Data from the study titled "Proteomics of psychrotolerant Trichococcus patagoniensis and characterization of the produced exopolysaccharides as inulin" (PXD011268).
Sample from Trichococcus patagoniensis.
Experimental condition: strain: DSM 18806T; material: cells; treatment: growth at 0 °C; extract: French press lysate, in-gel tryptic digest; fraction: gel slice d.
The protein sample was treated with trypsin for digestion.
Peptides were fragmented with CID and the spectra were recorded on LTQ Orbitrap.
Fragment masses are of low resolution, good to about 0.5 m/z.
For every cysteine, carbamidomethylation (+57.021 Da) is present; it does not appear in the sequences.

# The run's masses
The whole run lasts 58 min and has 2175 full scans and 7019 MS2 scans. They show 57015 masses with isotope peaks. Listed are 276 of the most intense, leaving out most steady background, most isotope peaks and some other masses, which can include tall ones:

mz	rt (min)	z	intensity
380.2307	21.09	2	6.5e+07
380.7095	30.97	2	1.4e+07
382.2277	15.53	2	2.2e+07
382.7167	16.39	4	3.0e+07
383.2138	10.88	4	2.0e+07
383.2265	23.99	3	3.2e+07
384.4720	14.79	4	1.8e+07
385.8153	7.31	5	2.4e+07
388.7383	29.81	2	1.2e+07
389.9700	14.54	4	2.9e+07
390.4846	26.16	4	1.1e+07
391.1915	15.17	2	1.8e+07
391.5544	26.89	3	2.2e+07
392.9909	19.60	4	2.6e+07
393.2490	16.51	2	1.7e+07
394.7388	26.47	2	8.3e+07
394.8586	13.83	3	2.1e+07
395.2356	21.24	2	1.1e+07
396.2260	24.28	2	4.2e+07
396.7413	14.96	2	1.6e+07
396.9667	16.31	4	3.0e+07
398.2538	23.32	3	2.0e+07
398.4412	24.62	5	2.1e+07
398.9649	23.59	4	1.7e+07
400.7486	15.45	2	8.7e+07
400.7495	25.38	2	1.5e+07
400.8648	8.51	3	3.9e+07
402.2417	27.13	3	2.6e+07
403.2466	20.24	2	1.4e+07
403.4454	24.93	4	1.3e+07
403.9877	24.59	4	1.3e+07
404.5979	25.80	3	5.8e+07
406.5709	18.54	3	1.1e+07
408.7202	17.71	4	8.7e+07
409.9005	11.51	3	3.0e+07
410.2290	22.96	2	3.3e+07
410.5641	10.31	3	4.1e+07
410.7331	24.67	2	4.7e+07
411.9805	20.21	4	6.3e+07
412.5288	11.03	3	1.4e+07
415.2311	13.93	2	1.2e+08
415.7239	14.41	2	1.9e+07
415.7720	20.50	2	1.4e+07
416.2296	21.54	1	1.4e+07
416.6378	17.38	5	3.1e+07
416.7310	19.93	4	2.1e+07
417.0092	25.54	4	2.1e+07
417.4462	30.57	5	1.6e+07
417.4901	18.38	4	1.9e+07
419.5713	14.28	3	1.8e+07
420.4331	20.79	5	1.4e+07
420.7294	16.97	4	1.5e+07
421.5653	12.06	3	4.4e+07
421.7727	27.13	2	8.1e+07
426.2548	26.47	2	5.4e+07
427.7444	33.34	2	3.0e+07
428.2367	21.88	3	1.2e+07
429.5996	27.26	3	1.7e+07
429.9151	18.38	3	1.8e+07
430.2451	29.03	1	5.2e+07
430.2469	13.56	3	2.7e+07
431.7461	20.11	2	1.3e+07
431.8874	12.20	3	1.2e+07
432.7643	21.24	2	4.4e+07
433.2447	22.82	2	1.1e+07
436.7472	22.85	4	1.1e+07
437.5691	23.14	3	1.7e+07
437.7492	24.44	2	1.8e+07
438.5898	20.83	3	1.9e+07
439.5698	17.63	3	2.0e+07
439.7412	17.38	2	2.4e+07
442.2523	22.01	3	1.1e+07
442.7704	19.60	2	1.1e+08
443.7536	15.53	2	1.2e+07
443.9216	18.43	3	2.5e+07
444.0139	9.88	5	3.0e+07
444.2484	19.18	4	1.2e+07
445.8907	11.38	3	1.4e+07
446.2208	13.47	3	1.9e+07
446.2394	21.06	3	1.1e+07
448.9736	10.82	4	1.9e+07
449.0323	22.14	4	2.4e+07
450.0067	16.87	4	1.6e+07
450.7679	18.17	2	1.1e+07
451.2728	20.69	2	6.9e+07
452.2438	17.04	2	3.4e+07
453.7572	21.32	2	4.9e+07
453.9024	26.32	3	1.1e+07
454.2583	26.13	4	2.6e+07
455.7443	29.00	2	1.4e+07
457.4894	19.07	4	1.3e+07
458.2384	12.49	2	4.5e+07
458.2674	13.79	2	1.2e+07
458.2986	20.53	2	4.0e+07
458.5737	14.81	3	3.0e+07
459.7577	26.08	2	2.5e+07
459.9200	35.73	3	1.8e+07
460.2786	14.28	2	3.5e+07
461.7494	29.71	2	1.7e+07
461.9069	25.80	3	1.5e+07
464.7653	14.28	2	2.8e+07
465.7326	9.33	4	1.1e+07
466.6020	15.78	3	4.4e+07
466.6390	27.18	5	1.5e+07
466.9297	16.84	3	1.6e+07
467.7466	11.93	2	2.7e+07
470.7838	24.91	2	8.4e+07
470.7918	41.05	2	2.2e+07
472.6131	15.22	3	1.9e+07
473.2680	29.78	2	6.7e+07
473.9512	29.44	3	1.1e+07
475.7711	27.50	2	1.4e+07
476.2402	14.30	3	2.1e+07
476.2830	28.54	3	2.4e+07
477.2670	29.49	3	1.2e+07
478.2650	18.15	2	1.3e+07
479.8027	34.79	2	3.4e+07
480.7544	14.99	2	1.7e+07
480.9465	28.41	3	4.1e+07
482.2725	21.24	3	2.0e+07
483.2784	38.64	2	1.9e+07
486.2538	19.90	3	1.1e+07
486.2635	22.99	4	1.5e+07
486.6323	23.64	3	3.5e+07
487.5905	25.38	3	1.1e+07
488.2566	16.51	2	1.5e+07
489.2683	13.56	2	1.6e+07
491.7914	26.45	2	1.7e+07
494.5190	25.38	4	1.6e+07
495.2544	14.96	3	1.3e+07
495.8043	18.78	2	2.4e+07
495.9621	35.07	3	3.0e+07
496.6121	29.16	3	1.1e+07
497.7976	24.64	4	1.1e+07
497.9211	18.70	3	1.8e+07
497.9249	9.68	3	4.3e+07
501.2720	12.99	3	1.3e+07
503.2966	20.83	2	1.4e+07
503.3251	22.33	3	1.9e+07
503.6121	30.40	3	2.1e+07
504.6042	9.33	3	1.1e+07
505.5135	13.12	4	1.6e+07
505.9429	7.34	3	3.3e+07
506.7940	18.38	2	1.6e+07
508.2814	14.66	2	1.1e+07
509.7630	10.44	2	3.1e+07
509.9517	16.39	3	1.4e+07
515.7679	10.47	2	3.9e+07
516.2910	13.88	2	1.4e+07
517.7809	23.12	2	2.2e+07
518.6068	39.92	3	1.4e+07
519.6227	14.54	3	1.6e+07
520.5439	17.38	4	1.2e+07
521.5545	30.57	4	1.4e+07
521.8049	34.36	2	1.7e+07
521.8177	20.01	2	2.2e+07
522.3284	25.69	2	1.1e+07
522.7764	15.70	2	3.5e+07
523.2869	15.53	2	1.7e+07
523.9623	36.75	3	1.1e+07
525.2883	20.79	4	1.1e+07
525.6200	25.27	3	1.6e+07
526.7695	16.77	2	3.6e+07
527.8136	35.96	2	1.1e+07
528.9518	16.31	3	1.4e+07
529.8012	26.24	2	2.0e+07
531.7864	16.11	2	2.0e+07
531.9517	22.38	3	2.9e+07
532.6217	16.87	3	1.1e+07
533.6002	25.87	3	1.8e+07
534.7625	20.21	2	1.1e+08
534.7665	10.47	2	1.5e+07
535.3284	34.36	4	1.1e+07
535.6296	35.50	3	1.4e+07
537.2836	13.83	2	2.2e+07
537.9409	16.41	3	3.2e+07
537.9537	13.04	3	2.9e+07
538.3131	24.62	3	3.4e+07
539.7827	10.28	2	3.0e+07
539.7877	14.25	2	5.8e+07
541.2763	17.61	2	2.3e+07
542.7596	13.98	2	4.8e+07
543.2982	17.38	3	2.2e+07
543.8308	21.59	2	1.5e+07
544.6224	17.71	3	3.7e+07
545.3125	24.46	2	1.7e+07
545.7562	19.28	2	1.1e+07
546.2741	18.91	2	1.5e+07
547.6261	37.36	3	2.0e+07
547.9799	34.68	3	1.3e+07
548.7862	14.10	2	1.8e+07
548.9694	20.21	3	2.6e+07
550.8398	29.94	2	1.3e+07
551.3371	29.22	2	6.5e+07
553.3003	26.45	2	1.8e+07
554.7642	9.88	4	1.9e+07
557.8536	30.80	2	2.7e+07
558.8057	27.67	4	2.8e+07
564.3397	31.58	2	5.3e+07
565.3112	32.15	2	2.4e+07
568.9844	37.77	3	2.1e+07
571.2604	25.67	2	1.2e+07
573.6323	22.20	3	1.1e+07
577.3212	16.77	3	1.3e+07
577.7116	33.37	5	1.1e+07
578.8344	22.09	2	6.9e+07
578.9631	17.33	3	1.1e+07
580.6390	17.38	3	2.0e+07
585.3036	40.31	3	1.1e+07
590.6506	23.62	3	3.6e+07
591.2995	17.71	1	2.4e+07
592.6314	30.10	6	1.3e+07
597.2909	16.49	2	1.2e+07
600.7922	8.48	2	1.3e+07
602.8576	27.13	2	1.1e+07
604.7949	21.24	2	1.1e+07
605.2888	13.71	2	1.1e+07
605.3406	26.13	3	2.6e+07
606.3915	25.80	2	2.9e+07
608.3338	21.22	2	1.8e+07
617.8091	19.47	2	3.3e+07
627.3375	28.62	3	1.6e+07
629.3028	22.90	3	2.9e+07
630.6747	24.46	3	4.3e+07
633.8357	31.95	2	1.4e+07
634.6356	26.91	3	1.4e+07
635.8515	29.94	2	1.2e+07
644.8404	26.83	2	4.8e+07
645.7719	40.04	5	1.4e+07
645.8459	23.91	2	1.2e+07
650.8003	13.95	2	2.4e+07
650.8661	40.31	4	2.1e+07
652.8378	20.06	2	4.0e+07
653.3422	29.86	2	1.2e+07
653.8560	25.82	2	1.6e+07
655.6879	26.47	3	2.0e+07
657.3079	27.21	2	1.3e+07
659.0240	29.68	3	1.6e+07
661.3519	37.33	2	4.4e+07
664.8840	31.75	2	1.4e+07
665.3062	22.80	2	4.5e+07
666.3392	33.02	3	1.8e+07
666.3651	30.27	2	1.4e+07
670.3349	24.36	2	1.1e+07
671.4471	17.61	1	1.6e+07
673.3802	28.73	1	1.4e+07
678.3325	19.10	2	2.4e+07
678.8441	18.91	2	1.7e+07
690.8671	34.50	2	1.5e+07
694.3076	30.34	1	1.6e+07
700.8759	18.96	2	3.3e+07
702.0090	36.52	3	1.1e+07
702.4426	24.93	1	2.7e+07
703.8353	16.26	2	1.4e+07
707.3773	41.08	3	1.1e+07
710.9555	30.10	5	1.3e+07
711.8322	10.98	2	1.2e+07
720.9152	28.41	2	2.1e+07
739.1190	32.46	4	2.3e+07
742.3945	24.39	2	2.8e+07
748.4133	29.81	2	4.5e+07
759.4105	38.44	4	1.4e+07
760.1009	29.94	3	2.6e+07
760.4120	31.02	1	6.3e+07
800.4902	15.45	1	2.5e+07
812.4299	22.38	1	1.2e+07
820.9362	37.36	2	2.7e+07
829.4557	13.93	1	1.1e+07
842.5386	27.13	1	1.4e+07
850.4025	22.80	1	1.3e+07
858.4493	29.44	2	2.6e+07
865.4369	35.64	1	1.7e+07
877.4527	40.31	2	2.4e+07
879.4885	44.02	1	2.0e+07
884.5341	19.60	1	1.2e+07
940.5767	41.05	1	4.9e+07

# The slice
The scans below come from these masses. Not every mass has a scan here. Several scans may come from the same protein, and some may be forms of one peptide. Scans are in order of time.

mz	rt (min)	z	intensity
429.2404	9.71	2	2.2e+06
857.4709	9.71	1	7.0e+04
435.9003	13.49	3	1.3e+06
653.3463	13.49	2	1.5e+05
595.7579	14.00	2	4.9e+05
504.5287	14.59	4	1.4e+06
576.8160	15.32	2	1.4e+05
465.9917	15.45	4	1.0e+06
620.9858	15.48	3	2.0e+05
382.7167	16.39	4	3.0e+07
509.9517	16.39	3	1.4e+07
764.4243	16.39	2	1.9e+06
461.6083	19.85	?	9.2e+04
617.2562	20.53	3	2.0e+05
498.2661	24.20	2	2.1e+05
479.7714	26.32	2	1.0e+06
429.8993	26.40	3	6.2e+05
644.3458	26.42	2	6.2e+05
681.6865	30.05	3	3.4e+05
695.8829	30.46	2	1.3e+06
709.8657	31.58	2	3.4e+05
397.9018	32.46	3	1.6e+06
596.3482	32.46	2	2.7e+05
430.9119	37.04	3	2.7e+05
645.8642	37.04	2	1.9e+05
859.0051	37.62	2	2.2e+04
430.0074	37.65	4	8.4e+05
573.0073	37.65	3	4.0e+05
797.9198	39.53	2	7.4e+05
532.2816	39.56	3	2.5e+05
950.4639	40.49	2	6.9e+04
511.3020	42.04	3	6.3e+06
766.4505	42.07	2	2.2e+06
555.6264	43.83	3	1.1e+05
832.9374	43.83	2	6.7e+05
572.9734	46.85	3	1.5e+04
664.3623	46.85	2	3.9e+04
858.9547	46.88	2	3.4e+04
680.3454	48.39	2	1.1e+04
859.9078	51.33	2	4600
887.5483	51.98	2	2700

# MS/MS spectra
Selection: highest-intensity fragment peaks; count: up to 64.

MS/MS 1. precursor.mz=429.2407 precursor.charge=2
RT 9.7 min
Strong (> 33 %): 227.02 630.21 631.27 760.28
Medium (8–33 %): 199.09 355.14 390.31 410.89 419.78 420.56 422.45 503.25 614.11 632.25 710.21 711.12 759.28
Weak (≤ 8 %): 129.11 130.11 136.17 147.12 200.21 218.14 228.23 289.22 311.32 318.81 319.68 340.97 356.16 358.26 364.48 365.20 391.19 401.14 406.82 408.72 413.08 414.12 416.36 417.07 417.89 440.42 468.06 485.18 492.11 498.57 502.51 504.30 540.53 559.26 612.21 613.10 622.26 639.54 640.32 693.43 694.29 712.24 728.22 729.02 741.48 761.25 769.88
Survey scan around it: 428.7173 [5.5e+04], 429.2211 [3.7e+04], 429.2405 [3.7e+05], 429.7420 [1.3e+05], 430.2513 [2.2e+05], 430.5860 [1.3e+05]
Best match: PEQITAAK (confidence 0.99)
From: Large ribosomal subunit protein uL22 (rplV, A0A2T5IP96)
Labelled peaks: 147.12 is y1+; 218.14 is y2+; 289.22 is y3+; 390.31 is y4+; 503.25 is y5+; 631.27 is y6+; 760.28 is y7+; 227.02 is b2+; 355.14 is b3+; 468.06 is b4+; 485.18 is y5-H2O+; 622.26 is b6-H2O+; 694.29 is b7-NH3+; 199.09 is a2+; 419.78 is prec-H2O++; 356.16 is b3+ isotope; 391.19 is y4+ isotope; 504.30 is y5+ isotope; 632.25 is y6+ isotope; 761.25 is y7+ isotope

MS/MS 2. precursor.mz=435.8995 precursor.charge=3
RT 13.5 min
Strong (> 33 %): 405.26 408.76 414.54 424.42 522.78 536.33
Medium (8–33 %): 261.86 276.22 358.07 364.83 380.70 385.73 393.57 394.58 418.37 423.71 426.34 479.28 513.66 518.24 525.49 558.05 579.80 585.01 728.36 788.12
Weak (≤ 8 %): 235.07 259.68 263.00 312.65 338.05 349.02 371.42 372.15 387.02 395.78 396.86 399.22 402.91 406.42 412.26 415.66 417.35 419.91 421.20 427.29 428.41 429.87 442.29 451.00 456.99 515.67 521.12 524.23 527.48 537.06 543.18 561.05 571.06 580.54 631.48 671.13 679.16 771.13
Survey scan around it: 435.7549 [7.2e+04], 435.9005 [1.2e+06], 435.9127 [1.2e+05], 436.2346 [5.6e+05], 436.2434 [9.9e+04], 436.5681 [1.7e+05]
Best match: M(ox)NSTKPIIETR (confidence 0.99)
From: Phosphate ABC transporter ATP-binding protein (PhoT family) (C8U37_106144, A0A2T5IMF9)
Labelled peaks: 276.22 is y2+; 405.26 is y3+; 518.24 is y4+; 728.36 is y6+; 364.83 is y6++; 479.28 is y8++; 522.78 is y9++; 579.80 is y10++; 261.86 is b2+; 349.02 is b3+; 385.73 is b7-H2O++; 406.42 is y3+ isotope

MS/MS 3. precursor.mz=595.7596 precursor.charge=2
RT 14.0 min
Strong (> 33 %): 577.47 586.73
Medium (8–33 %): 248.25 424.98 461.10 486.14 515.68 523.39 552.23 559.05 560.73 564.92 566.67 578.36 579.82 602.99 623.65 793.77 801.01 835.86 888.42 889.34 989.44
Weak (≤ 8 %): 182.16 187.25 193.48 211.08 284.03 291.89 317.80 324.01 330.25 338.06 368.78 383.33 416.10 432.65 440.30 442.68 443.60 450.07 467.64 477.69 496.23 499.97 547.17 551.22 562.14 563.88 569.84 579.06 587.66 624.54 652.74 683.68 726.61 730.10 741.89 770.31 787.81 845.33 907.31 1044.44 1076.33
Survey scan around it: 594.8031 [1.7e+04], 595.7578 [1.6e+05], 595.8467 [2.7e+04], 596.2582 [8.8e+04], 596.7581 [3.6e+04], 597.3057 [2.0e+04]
Best match: NSTSAYDNYR (confidence 0.99)
From: Dihydroorotate dehydrogenase B (NAD(+)), electron transfer subunit (pyrK, A0A2T5IL16)
Labelled peaks: 338.06 is y2+; 888.42 is y7+; 989.44 is y8+; 1076.33 is y9+; 461.10 is b5+; 486.14 is y8-H2O++; 586.73 is prec-H2O++; 889.34 is y7+ isotope

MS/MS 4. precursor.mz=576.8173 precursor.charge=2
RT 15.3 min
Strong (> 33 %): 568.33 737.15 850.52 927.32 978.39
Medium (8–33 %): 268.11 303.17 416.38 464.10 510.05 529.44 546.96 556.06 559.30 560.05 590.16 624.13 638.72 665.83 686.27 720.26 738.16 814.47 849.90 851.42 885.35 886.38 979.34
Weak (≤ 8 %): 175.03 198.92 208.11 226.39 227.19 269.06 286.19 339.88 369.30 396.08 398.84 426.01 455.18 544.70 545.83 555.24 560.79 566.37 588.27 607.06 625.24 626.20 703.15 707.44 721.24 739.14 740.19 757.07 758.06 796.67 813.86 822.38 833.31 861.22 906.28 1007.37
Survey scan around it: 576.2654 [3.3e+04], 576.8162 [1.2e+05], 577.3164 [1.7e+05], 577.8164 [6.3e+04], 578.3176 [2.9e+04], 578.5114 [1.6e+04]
Best match: (pyro)-QRQNNLIQR (confidence 0.99)
From: FeoA-like protein (C8U37_10217, A0A2T5IQ12)
Labelled peaks: 175.03 is y1+; 303.17 is y2+; 416.38 is y3+; 529.44 is y4+; 885.35 is y7+; 268.11 is b2+; 396.08 is b3+; 510.05 is b4+; 624.13 is b5+; 737.15 is b6+; 850.52 is b7+; 978.39 is b8+; 286.19 is y2-NH3+; 607.06 is b5-NH3+; 720.26 is b6-NH3+; 833.31 is b7-NH3+; 822.38 is a7+; 625.24 is b5+ isotope; 721.24 is b6-NH3+ isotope; 738.16 is b6+ isotope; 851.42 is b7+ isotope; 886.38 is y7+ isotope; 979.34 is b8+ isotope

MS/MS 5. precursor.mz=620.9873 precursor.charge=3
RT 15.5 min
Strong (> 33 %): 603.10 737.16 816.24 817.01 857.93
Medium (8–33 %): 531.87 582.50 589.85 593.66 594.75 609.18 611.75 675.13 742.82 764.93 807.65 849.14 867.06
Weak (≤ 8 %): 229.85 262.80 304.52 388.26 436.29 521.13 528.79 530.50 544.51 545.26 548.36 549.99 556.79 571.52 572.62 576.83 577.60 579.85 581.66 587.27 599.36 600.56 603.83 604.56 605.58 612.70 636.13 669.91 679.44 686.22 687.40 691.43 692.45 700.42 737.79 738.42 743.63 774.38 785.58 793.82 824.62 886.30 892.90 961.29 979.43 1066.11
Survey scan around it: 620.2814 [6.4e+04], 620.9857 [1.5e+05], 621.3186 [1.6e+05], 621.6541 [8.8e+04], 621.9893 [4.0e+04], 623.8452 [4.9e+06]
Best match: TQFNETTKHVGDDLKK (confidence 0.99)
From: Gas vesicle protein (C8U37_109117, A0A2T5IKJ0)
Labelled peaks: 388.26 is y3+; 675.13 is y6+; 774.38 is y7+; 742.82 is y13++; 816.24 is y14++; 593.66 is b10++; 737.16 is b13++; 857.93 is b15++; 807.65 is y14-H2O++; 603.10 is b5-NH3+; 849.14 is b15-H2O++

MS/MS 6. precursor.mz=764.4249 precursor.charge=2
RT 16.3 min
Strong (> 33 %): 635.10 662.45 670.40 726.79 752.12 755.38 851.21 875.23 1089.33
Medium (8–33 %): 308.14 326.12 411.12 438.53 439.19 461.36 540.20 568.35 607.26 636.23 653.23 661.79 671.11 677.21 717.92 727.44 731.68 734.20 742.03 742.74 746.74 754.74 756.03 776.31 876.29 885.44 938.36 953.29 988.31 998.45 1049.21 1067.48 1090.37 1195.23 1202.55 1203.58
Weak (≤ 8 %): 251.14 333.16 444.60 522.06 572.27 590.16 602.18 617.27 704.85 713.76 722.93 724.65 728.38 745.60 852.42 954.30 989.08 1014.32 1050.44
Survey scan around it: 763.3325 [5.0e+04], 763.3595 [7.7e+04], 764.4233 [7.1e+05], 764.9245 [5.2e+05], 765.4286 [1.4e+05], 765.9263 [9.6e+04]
Best match: TSHITIVVSEKKEG (confidence 0.99)
From: Large ribosomal subunit protein uL22 (rplV, A0A2T5IP96)
Labelled peaks: 333.16 is y3+; 590.16 is y5+; 677.21 is y6+; 776.31 is y7+; 875.23 is y8+; 988.31 is y9+; 1089.33 is y10+; 1202.55 is y11+; 670.40 is y12++; 713.76 is y13++; 326.12 is b3+; 439.19 is b4+; 540.20 is b5+; 653.23 is b6+; 752.12 is b7+; 851.21 is b8+; 938.36 is b9+; 1067.48 is b10+; 662.45 is b12++; 726.79 is b13++; 572.27 is y5-H2O+; 704.85 is y13-H2O++; 308.14 is b3-H2O+; 522.06 is b5-H2O+; 635.10 is b6-H2O+; 734.20 is b7-H2O+; 411.12 is a4+; 755.38 is prec-H2O++; 756.03 is prec-NH3++; 636.23 is b6-H2O+ isotope; 876.29 is y8+ isotope; 1090.37 is y10+ isotope; 1203.58 is y11+ isotope

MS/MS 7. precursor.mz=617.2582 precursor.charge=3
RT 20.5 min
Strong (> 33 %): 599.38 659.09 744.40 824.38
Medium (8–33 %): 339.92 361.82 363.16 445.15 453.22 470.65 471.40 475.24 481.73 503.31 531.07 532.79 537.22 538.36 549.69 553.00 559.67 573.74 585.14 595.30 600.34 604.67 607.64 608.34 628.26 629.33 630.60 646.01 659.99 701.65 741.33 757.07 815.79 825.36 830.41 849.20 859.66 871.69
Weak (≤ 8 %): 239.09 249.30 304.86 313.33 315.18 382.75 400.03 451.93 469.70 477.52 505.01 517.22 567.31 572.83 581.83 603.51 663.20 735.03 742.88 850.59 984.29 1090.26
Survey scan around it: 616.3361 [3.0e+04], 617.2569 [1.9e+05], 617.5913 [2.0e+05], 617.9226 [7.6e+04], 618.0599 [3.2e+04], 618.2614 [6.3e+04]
Best match: MACGIGACYGCVCDKK (confidence 0.90)
From: Dihydroorotate dehydrogenase B (NAD(+)), electron transfer subunit (pyrK, A0A2T5IL16)
Labelled peaks: 595.30 is y9++; 659.09 is y11++; 744.40 is y13++; 824.38 is y14++; 573.74 is y15+++; 363.16 is b3+; 984.29 is b9+

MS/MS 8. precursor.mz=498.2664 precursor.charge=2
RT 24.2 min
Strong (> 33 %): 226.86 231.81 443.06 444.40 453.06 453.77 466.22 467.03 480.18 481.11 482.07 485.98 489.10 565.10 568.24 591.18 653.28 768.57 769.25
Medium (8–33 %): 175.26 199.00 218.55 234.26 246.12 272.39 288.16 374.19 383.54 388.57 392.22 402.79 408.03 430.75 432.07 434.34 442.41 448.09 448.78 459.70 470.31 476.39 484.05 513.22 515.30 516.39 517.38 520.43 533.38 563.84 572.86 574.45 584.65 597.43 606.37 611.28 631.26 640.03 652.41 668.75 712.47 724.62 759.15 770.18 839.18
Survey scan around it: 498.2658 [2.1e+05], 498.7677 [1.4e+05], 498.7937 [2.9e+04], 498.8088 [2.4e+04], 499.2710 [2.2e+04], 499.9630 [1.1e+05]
Best match: IIGFAEKM(ox)A (confidence 0.80)
From: Putative membrane protein (C8U37_11749, A0A2T5IF37), if the peptide is right
Labelled peaks: 565.10 is y5+; 769.25 is y7+; 226.86 is b2+; 631.26 is b6+; 759.15 is b7+; 453.77 is b8++; 199.00 is a2+; 489.10 is prec-H2O++; 770.18 is y7+ isotope

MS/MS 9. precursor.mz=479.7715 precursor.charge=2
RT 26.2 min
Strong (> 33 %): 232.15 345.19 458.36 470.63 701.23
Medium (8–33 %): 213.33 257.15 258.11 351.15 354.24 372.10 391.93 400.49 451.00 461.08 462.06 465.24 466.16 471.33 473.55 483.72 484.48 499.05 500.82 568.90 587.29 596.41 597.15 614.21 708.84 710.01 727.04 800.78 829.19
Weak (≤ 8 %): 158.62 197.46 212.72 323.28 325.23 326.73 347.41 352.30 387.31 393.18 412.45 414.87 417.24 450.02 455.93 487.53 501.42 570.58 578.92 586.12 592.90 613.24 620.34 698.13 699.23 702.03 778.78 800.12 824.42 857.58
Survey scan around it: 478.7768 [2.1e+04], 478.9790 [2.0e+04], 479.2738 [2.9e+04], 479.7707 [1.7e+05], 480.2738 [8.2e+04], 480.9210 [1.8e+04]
Best match: TGVNELLGR (confidence 0.99)
From: PadR family transcriptional regulator PadR (C8U37_10996, A0A2T5IKI8)
Labelled peaks: 232.15 is y2+; 345.19 is y3+; 458.36 is y4+; 587.29 is y5+; 701.23 is y6+; 351.15 is y6++; 857.58 is y8+; 258.11 is b3+; 372.10 is b4+; 614.21 is b6+; 354.24 is b4-H2O+; 597.15 is b6-NH3+; 470.63 is prec-H2O++; 702.03 is y6+ isotope

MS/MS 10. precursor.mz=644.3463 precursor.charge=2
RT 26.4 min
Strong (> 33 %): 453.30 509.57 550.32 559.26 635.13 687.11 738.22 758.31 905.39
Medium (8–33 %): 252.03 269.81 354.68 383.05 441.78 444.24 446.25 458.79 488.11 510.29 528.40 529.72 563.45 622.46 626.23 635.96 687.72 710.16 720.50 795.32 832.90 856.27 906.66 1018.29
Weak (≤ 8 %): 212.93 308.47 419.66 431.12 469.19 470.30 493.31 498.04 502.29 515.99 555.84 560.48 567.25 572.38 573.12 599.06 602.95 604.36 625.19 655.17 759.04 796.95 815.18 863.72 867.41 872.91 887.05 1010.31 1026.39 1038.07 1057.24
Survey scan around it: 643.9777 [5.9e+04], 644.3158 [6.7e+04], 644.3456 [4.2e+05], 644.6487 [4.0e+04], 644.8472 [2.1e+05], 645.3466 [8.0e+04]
Best match: GLVIFAHGSGSSR (confidence 0.99)
From: Dienelactone hydrolase family protein (C8U37_1053, A0A2T5IMT1)
Labelled peaks: 493.31 is y5+; 550.32 is y6+; 687.11 is y7+; 758.31 is y8+; 905.39 is y9+; 453.30 is y9++; 1018.29 is y10+; 509.57 is y10++; 559.26 is y11++; 383.05 is b4+; 738.22 is b7+; 795.32 is b8+; 441.78 is b9++; 1026.39 is b11+; 444.24 is y9-H2O++; 252.03 is b3-H2O+; 502.29 is a5+; 635.13 is prec-H2O++

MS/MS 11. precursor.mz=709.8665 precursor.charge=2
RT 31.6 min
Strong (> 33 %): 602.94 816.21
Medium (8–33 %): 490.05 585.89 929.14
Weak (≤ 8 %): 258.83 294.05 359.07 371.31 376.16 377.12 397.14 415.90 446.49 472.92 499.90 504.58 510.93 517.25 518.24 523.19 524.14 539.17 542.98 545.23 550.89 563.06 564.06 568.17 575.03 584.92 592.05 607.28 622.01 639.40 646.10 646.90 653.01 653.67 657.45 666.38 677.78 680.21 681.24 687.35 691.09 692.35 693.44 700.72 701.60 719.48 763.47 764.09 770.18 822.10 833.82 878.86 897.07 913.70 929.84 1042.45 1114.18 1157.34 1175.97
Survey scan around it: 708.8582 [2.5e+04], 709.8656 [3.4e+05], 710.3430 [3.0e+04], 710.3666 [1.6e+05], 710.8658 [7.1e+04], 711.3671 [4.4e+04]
Best match: M(ox)NDLIPDVTVTGK (confidence 0.99)
From: Phosphate ABC transporter ATP-binding protein (PhoT family) (C8U37_106144, A0A2T5IMF9)
Labelled peaks: 816.21 is y8+; 929.14 is y9+; 1042.45 is y10+; 1157.34 is y11+; 377.12 is b3+; 490.05 is b4+; 602.94 is b5+; 1114.18 is b10+; 359.07 is b3-H2O+; 472.92 is b4-NH3+; 585.89 is b5-NH3+; 575.03 is a5+; 700.72 is prec-H2O++

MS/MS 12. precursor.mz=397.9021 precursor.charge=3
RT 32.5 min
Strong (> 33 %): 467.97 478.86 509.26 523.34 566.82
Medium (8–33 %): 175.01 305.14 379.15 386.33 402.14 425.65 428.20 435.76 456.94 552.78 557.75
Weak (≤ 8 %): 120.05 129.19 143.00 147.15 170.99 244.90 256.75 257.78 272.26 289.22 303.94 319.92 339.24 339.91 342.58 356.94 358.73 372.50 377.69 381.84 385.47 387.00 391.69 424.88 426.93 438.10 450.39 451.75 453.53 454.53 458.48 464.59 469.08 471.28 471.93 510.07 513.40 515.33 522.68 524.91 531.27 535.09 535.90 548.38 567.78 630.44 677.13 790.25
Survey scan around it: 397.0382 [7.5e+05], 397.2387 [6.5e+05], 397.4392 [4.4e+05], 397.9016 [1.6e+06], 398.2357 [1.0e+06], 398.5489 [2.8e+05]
Best match: SSFINKLINR (confidence 0.99)
From: Probable GTP-binding protein EngB (engB, A0A2T5ILL3)
Labelled peaks: 289.22 is y2+; 402.14 is y3+; 515.33 is y4+; 379.15 is y6++; 435.76 is y7++; 552.78 is y9++; 339.24 is b6++; 790.25 is b7+; 175.01 is y1+ or b2+; 509.26 is y8++ or b9++; 120.05 is imm(F)

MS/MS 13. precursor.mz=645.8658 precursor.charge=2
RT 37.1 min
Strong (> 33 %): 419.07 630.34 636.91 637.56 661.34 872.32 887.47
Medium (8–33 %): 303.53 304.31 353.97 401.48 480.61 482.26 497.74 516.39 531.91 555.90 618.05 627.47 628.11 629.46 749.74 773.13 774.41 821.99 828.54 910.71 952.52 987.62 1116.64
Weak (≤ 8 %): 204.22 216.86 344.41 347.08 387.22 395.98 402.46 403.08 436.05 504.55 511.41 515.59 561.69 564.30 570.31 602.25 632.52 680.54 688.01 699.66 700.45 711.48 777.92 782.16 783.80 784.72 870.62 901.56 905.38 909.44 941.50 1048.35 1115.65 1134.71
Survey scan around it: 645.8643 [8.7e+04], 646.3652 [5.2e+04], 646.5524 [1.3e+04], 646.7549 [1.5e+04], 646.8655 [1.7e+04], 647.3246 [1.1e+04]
Best match: RFDIELLTQR (confidence 0.99)
From: Dienelactone hydrolase family protein (C8U37_1053, A0A2T5IMT1)
Labelled peaks: 630.34 is y5+; 872.32 is y7+; 987.62 is y8+; 1134.71 is y9+; 419.07 is b3+; 661.34 is b5+; 774.41 is b6+; 887.47 is b7+; 1116.64 is b9+; 387.22 is y3-NH3+; 636.91 is prec-H2O++

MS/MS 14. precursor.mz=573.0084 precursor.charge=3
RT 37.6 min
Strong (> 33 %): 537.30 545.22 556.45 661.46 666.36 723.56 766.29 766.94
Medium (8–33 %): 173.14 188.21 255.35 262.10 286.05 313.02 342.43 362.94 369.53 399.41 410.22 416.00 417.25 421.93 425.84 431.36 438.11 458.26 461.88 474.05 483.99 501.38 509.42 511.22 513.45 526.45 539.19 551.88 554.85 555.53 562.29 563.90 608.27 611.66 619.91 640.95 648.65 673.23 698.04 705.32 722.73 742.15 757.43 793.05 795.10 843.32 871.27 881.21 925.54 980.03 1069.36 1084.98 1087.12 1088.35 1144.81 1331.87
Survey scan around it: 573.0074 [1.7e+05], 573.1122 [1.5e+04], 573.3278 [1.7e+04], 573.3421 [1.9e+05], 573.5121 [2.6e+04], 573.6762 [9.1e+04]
Best match: GKSIGEAISILKFTPR (confidence 0.90)
From: Large ribosomal subunit protein uL22 (rplV, A0A2T5IP96)
Labelled peaks: 425.84 is y11+++; 1331.87 is y12+; 666.36 is y12++; 722.73 is y13++; 766.94 is y14++; 843.32 is b9+; 673.23 is b13++; 526.45 is b11-H2O++

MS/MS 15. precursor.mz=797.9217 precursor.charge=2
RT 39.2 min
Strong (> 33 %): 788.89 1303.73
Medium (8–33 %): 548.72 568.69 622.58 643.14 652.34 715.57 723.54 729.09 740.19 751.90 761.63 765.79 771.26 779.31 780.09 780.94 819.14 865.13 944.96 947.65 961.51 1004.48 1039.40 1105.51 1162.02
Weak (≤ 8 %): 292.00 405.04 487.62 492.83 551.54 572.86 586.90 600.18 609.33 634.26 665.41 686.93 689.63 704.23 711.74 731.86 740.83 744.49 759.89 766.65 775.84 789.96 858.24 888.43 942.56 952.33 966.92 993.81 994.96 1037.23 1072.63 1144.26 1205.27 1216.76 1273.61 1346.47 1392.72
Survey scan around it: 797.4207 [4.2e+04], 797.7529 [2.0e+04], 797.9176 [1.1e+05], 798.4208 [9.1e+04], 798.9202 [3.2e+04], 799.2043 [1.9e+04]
Best match: QYPTTGFAEIALAGR (confidence 0.99)
From: Probable GTP-binding protein EngB (engB, A0A2T5ILL3)
Labelled peaks: 600.18 is y6+; 947.65 is y9+; 1004.48 is y10+; 1105.51 is y11+; 1303.73 is y13+; 652.34 is y13++; 292.00 is b2+; 1346.47 is b13-NH3+; 1392.72 is a14+; 788.89 is prec-H2O++

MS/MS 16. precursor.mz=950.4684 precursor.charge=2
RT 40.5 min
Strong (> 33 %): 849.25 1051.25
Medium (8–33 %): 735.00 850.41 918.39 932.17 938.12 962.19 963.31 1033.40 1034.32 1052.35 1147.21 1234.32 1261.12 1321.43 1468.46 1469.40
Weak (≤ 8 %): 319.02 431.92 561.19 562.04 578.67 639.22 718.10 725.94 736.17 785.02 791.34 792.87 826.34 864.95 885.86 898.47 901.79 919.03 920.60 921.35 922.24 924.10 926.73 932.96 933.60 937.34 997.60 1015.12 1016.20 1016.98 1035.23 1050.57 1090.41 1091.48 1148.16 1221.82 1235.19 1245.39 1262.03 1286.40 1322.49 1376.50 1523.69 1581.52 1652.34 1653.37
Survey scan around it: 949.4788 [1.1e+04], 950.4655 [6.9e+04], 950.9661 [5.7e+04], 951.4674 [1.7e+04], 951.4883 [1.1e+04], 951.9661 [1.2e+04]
Best match: NGFIFSSGQLPIDM(ox)ETK (confidence 0.99)
From: 2-iminobutanoate/2-iminopropanoate deaminase (C8U37_10514, A0A2T5IMY2)
Labelled peaks: 639.22 is y5+; 849.25 is y7+; 962.19 is y8+; 1090.41 is y9+; 1147.21 is y10+; 1234.32 is y11+; 1321.43 is y12+; 1468.46 is y13+; 1581.52 is y14+; 791.34 is y14++; 319.02 is b3+; 431.92 is b4+; 938.12 is b9+; 1051.25 is b10+; 1376.50 is b13+; 1652.34 is b15+; 561.19 is b5-H2O+; 562.04 is b5-NH3+; 1033.40 is b10-H2O+; 1034.32 is b10-NH3+; 735.00 is b7-H2O+ or y6-NH3+; 850.41 is y7+ isotope; 963.31 is y8+ isotope; 1035.23 is b10-NH3+ isotope; 1052.35 is b10+ isotope; 1235.19 is y11+ isotope; 1322.49 is y12+ isotope; 1469.40 is y13+ isotope

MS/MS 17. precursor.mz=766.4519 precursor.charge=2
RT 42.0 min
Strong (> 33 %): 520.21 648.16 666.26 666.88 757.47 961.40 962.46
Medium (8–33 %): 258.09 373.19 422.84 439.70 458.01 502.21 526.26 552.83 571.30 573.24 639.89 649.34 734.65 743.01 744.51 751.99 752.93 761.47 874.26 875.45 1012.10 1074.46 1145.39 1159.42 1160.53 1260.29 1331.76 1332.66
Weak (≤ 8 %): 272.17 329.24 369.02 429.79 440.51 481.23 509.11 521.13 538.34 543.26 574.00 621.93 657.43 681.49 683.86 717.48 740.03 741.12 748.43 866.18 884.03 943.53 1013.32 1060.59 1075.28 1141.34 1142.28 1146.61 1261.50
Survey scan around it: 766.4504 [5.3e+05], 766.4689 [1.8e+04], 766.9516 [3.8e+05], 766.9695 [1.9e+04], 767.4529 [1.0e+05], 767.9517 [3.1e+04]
Best match: SIGEAISILKFTPR (confidence 0.99)
From: Large ribosomal subunit protein uL22 (rplV, A0A2T5IP96)
Labelled peaks: 272.17 is y2+; 373.19 is y3+; 520.21 is y4+; 648.16 is y5+; 761.47 is y6+; 874.26 is y7+; 961.40 is y8+; 481.23 is y8++; 1074.46 is y9+; 1145.39 is y10+; 573.24 is y10++; 1331.76 is y12+; 666.26 is y12++; 258.09 is b3+; 458.01 is b5+; 571.30 is b6+; 1159.42 is b11+; 1260.29 is b12+; 502.21 is y4-H2O+; 943.53 is y8-H2O+; 369.02 is b4-H2O+; 866.18 is b9-H2O+; 1141.34 is b11-H2O+; 543.26 is a6+; 757.47 is prec-H2O++; 521.13 is y4+ isotope; 649.34 is y5+ isotope; 875.45 is y7+ isotope; 962.46 is y8+ isotope; 1075.28 is y9+ isotope; 1160.53 is b11+ isotope; 1332.66 is y12+ isotope

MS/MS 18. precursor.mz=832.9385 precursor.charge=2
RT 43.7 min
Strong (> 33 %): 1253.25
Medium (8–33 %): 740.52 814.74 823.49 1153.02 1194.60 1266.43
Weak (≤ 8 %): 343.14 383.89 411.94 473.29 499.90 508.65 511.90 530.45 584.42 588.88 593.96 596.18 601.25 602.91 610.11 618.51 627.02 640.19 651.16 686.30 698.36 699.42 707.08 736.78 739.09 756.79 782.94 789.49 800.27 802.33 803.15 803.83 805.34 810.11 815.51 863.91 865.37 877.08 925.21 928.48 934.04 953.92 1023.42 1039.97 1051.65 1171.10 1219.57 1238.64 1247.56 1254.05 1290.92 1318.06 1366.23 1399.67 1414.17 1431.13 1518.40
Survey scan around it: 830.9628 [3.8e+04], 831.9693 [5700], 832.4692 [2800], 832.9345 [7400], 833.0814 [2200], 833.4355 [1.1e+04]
Best match: ALNLPSDESLIMFSK (confidence 0.90)
From: Probable GTP-binding protein EngB (engB, A0A2T5ILL3)
Labelled peaks: 511.90 is y4+; 1253.25 is y11+; 627.02 is y11++; 740.52 is y13++; 411.94 is b4+; 596.18 is b6+; 1518.40 is b14+; 1023.42 is b10-NH3+; 1266.43 is b12-H2O+; 383.89 is a4+; 823.49 is prec-H2O++; 1254.05 is y11+ isotope

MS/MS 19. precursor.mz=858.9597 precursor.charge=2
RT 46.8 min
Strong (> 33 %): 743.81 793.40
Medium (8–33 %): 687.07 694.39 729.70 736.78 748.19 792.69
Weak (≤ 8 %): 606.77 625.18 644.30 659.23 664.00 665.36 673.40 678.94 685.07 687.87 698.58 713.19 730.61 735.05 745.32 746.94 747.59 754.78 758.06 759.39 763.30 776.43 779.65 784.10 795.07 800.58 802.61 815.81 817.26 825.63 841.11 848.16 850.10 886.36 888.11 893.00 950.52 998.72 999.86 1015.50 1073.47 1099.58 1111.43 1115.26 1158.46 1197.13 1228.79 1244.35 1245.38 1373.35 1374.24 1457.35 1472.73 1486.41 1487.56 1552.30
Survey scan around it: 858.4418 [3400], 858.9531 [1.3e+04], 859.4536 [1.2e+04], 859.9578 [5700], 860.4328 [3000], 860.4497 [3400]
Best match: VCVEGPVFRAEEIVL (confidence 0.85)
From: Dihydroorotate dehydrogenase B (NAD(+)), electron transfer subunit (pyrK, A0A2T5IL16)
Labelled peaks: 729.70 is y13++; 888.11 is b8+; 1115.26 is b10+; 1244.35 is b11+; 1373.35 is b12+; 687.07 is b12++; 1486.41 is b13+; 743.81 is b13++; 793.40 is b14++; 1374.24 is b12+ isotope; 1487.56 is b13+ isotope

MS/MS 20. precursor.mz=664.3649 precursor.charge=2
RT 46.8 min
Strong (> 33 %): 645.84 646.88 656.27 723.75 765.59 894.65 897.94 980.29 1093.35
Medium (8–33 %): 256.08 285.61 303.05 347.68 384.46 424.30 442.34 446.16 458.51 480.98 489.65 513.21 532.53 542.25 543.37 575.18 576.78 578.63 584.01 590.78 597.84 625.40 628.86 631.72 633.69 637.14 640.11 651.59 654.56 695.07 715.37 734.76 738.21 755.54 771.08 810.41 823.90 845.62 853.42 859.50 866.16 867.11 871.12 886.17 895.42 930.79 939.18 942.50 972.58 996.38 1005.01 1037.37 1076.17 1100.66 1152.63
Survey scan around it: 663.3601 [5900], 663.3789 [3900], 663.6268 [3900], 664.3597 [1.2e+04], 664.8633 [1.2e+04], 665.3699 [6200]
Best match: YAILEYLVESK (confidence 0.90)
From: Fur family peroxide stress response transcriptional regulator (C8U37_102176, A0A2T5IQH7)
Labelled peaks: 575.18 is y5+; 738.21 is y6+; 980.29 is y8+; 1093.35 is y9+; 866.16 is b7+; 656.27 is prec-NH3++

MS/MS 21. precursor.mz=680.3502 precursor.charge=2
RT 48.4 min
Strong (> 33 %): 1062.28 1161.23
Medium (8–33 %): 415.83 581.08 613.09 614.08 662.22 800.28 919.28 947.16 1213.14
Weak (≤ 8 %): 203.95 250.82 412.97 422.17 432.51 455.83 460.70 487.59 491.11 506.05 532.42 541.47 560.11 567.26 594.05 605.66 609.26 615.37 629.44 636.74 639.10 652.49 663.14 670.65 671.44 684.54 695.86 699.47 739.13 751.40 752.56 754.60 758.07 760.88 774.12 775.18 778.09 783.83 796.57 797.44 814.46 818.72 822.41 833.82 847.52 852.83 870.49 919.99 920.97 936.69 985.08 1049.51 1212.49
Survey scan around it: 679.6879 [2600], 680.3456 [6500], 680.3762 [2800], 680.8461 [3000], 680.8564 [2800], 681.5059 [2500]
Best match: VVVDFFDDYLK (confidence 0.99)
From: DegV family protein with EDD domain (C8U37_103182, A0A2T5IPP2)
Labelled peaks: 800.28 is y6+; 947.16 is y7+; 1062.28 is y8+; 1161.23 is y9+; 581.08 is y9++; 412.97 is b4+; 560.11 is b5+; 822.41 is b7+; 1213.14 is b10+; 919.28 is b8-H2O+

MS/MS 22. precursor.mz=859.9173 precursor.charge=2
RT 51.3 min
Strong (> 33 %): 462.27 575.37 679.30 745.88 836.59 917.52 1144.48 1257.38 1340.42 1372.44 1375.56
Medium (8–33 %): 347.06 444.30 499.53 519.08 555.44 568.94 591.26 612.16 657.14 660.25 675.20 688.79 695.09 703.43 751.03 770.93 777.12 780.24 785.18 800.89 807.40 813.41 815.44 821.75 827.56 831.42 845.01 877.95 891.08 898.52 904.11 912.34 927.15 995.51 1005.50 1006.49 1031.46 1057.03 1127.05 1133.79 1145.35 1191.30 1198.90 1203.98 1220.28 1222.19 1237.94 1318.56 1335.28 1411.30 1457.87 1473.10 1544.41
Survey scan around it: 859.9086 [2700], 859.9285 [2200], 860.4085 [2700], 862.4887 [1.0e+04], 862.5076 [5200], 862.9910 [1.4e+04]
Best match: DDITEEVNN(deam)LLDTAR (confidence 0.55) or DDITEEVN(deam)NLLDTAR (confidence 0.45)
The fragments leave the site open.
From: Gas vesicle protein (C8U37_109117, A0A2T5IKJ0)
Labelled peaks (first sequence): 347.06 is y3+; 462.27 is y4+; 575.37 is y5+; 917.52 is y8+; 1375.56 is y12+; 703.43 is b6+; 1031.46 is b9+; 1144.48 is b10+; 1257.38 is b11+; 1372.44 is b12+; 444.30 is y4-H2O+; 898.52 is b8-H2O+; 675.20 is a6+; 688.79 is y12++ or y6+; 1145.35 is b10+ isotope

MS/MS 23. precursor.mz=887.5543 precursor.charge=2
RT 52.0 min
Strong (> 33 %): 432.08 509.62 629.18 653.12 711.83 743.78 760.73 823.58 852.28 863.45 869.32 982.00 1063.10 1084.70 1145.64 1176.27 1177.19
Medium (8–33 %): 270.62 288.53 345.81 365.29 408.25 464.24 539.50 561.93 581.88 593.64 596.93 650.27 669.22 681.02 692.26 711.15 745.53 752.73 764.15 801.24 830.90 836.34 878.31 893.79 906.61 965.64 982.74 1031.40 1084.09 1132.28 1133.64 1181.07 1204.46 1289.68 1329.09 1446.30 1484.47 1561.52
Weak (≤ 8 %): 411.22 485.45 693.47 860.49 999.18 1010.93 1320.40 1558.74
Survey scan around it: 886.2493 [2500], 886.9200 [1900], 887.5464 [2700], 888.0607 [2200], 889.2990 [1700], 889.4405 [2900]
Best match: SKLVGILGLGIFGSTIAK (confidence 0.90)
From: Trk system potassium uptake protein TrkA (C8U37_11844, A0A2T5IEH2)
Labelled peaks: 432.08 is y4+; 836.34 is y8+; 893.79 is y9+; 1289.68 is y13+; 485.45 is b5+; 711.83 is b7+; 411.22 is b4-NH3+

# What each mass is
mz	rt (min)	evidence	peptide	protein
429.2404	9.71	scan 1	PEQITAAK	rplV
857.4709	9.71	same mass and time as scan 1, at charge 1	PEQITAAK	rplV
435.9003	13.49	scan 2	M(ox)NSTKPIIETR	Phosphate ABC transporter ATP-binding protein (PhoT family) (A0A2T5IMF9)
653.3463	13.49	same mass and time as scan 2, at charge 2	M(ox)NSTKPIIETR	Phosphate ABC transporter ATP-binding protein (PhoT family) (A0A2T5IMF9)
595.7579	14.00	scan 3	NSTSAYDNYR	pyrK
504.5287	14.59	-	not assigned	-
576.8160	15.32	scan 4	(pyro)-QRQNNLIQR	FeoA-like protein (A0A2T5IQ12)
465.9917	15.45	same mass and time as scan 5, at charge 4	TQFNETTKHVGDDLKK	Gas vesicle protein (A0A2T5IKJ0)
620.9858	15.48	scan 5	TQFNETTKHVGDDLKK	Gas vesicle protein (A0A2T5IKJ0)
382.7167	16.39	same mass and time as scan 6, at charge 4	TSHITIVVSEKKEG	rplV
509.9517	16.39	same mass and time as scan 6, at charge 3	TSHITIVVSEKKEG	rplV
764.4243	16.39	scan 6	TSHITIVVSEKKEG	rplV
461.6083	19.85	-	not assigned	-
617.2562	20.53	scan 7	MACGIGACYGCVCDKK	pyrK
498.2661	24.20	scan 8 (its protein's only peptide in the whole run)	IIGFAEKM(ox)A (uncertain)	Putative membrane protein (A0A2T5IF37), if the peptide is right (rests on one peptide)
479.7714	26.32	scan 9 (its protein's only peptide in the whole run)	TGVNELLGR	PadR family transcriptional regulator PadR (A0A2T5IKI8) (rests on one peptide)
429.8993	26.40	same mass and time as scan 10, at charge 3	GLVIFAHGSGSSR	Dienelactone hydrolase family protein (A0A2T5IMT1)
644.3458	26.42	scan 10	GLVIFAHGSGSSR	Dienelactone hydrolase family protein (A0A2T5IMT1)
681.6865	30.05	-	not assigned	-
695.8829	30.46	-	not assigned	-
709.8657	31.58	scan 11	M(ox)NDLIPDVTVTGK	Phosphate ABC transporter ATP-binding protein (PhoT family) (A0A2T5IMF9)
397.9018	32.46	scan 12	SSFINKLINR	engB
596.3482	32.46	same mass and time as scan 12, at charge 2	SSFINKLINR	engB
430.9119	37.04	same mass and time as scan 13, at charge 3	RFDIELLTQR	Dienelactone hydrolase family protein (A0A2T5IMT1)
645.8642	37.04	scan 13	RFDIELLTQR	Dienelactone hydrolase family protein (A0A2T5IMT1)
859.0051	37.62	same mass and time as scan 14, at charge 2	GKSIGEAISILKFTPR	rplV
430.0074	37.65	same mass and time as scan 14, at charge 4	GKSIGEAISILKFTPR	rplV
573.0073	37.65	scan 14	GKSIGEAISILKFTPR	rplV
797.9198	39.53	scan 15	QYPTTGFAEIALAGR	engB
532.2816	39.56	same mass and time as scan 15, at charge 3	QYPTTGFAEIALAGR	engB
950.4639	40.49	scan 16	NGFIFSSGQLPIDM(ox)ETK	2-iminobutanoate/2-iminopropanoate deaminase (A0A2T5IMY2)
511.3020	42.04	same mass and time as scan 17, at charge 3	SIGEAISILKFTPR	rplV
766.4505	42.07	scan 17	SIGEAISILKFTPR	rplV
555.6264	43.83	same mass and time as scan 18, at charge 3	ALNLPSDESLIMFSK	engB
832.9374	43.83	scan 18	ALNLPSDESLIMFSK	engB
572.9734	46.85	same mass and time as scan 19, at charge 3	VCVEGPVFRAEEIVL	pyrK
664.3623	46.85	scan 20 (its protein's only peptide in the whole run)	YAILEYLVESK	Fur family peroxide stress response transcriptional regulator (A0A2T5IQH7) (rests on one peptide)
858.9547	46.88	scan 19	VCVEGPVFRAEEIVL	pyrK
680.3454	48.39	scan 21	VVVDFFDDYLK	DegV family protein with EDD domain (A0A2T5IPP2)
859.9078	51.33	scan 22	DDITEEVNN(deam)LLDTAR (site uncertain)	Gas vesicle protein (A0A2T5IKJ0)
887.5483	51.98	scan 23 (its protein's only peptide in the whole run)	SKLVGILGLGIFGSTIAK	Trk system potassium uptake protein TrkA (A0A2T5IEH2) (rests on one peptide)

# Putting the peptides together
- Scans 1, 6, 14 and 17: 4 peptides of Large ribosomal subunit protein uL22 (rplV, A0A2T5IP96). These scans cover residues 2-9, 31-46 and 105-118 of its 118 residues.
- Scans 2 and 11: 2 peptides of Phosphate ABC transporter ATP-binding protein (PhoT family) (C8U37_106144, A0A2T5IMF9). These scans cover residues 1-11 and 56-68 of its 254 residues.
- Scans 3, 7 and 19: 3 peptides of Dihydroorotate dehydrogenase B (NAD(+)), electron transfer subunit (pyrK, A0A2T5IL16). These scans cover residues 218-258 of its 258 residues.
- Scans 5 and 22: 2 peptides of Gas vesicle protein (C8U37_109117, A0A2T5IKJ0). These scans cover residues 36-50 and 87-102 of its 154 residues.
- Scans 10 and 13: 2 peptides of Dienelactone hydrolase family protein (C8U37_1053, A0A2T5IMT1). These scans cover residues 29-41 and 77-86 of its 214 residues.
- Scans 12, 15 and 18: 3 peptides of Probable GTP-binding protein EngB (engB, A0A2T5ILL3). These scans cover residues 17-31, 37-46 and 162-176 of its 202 residues.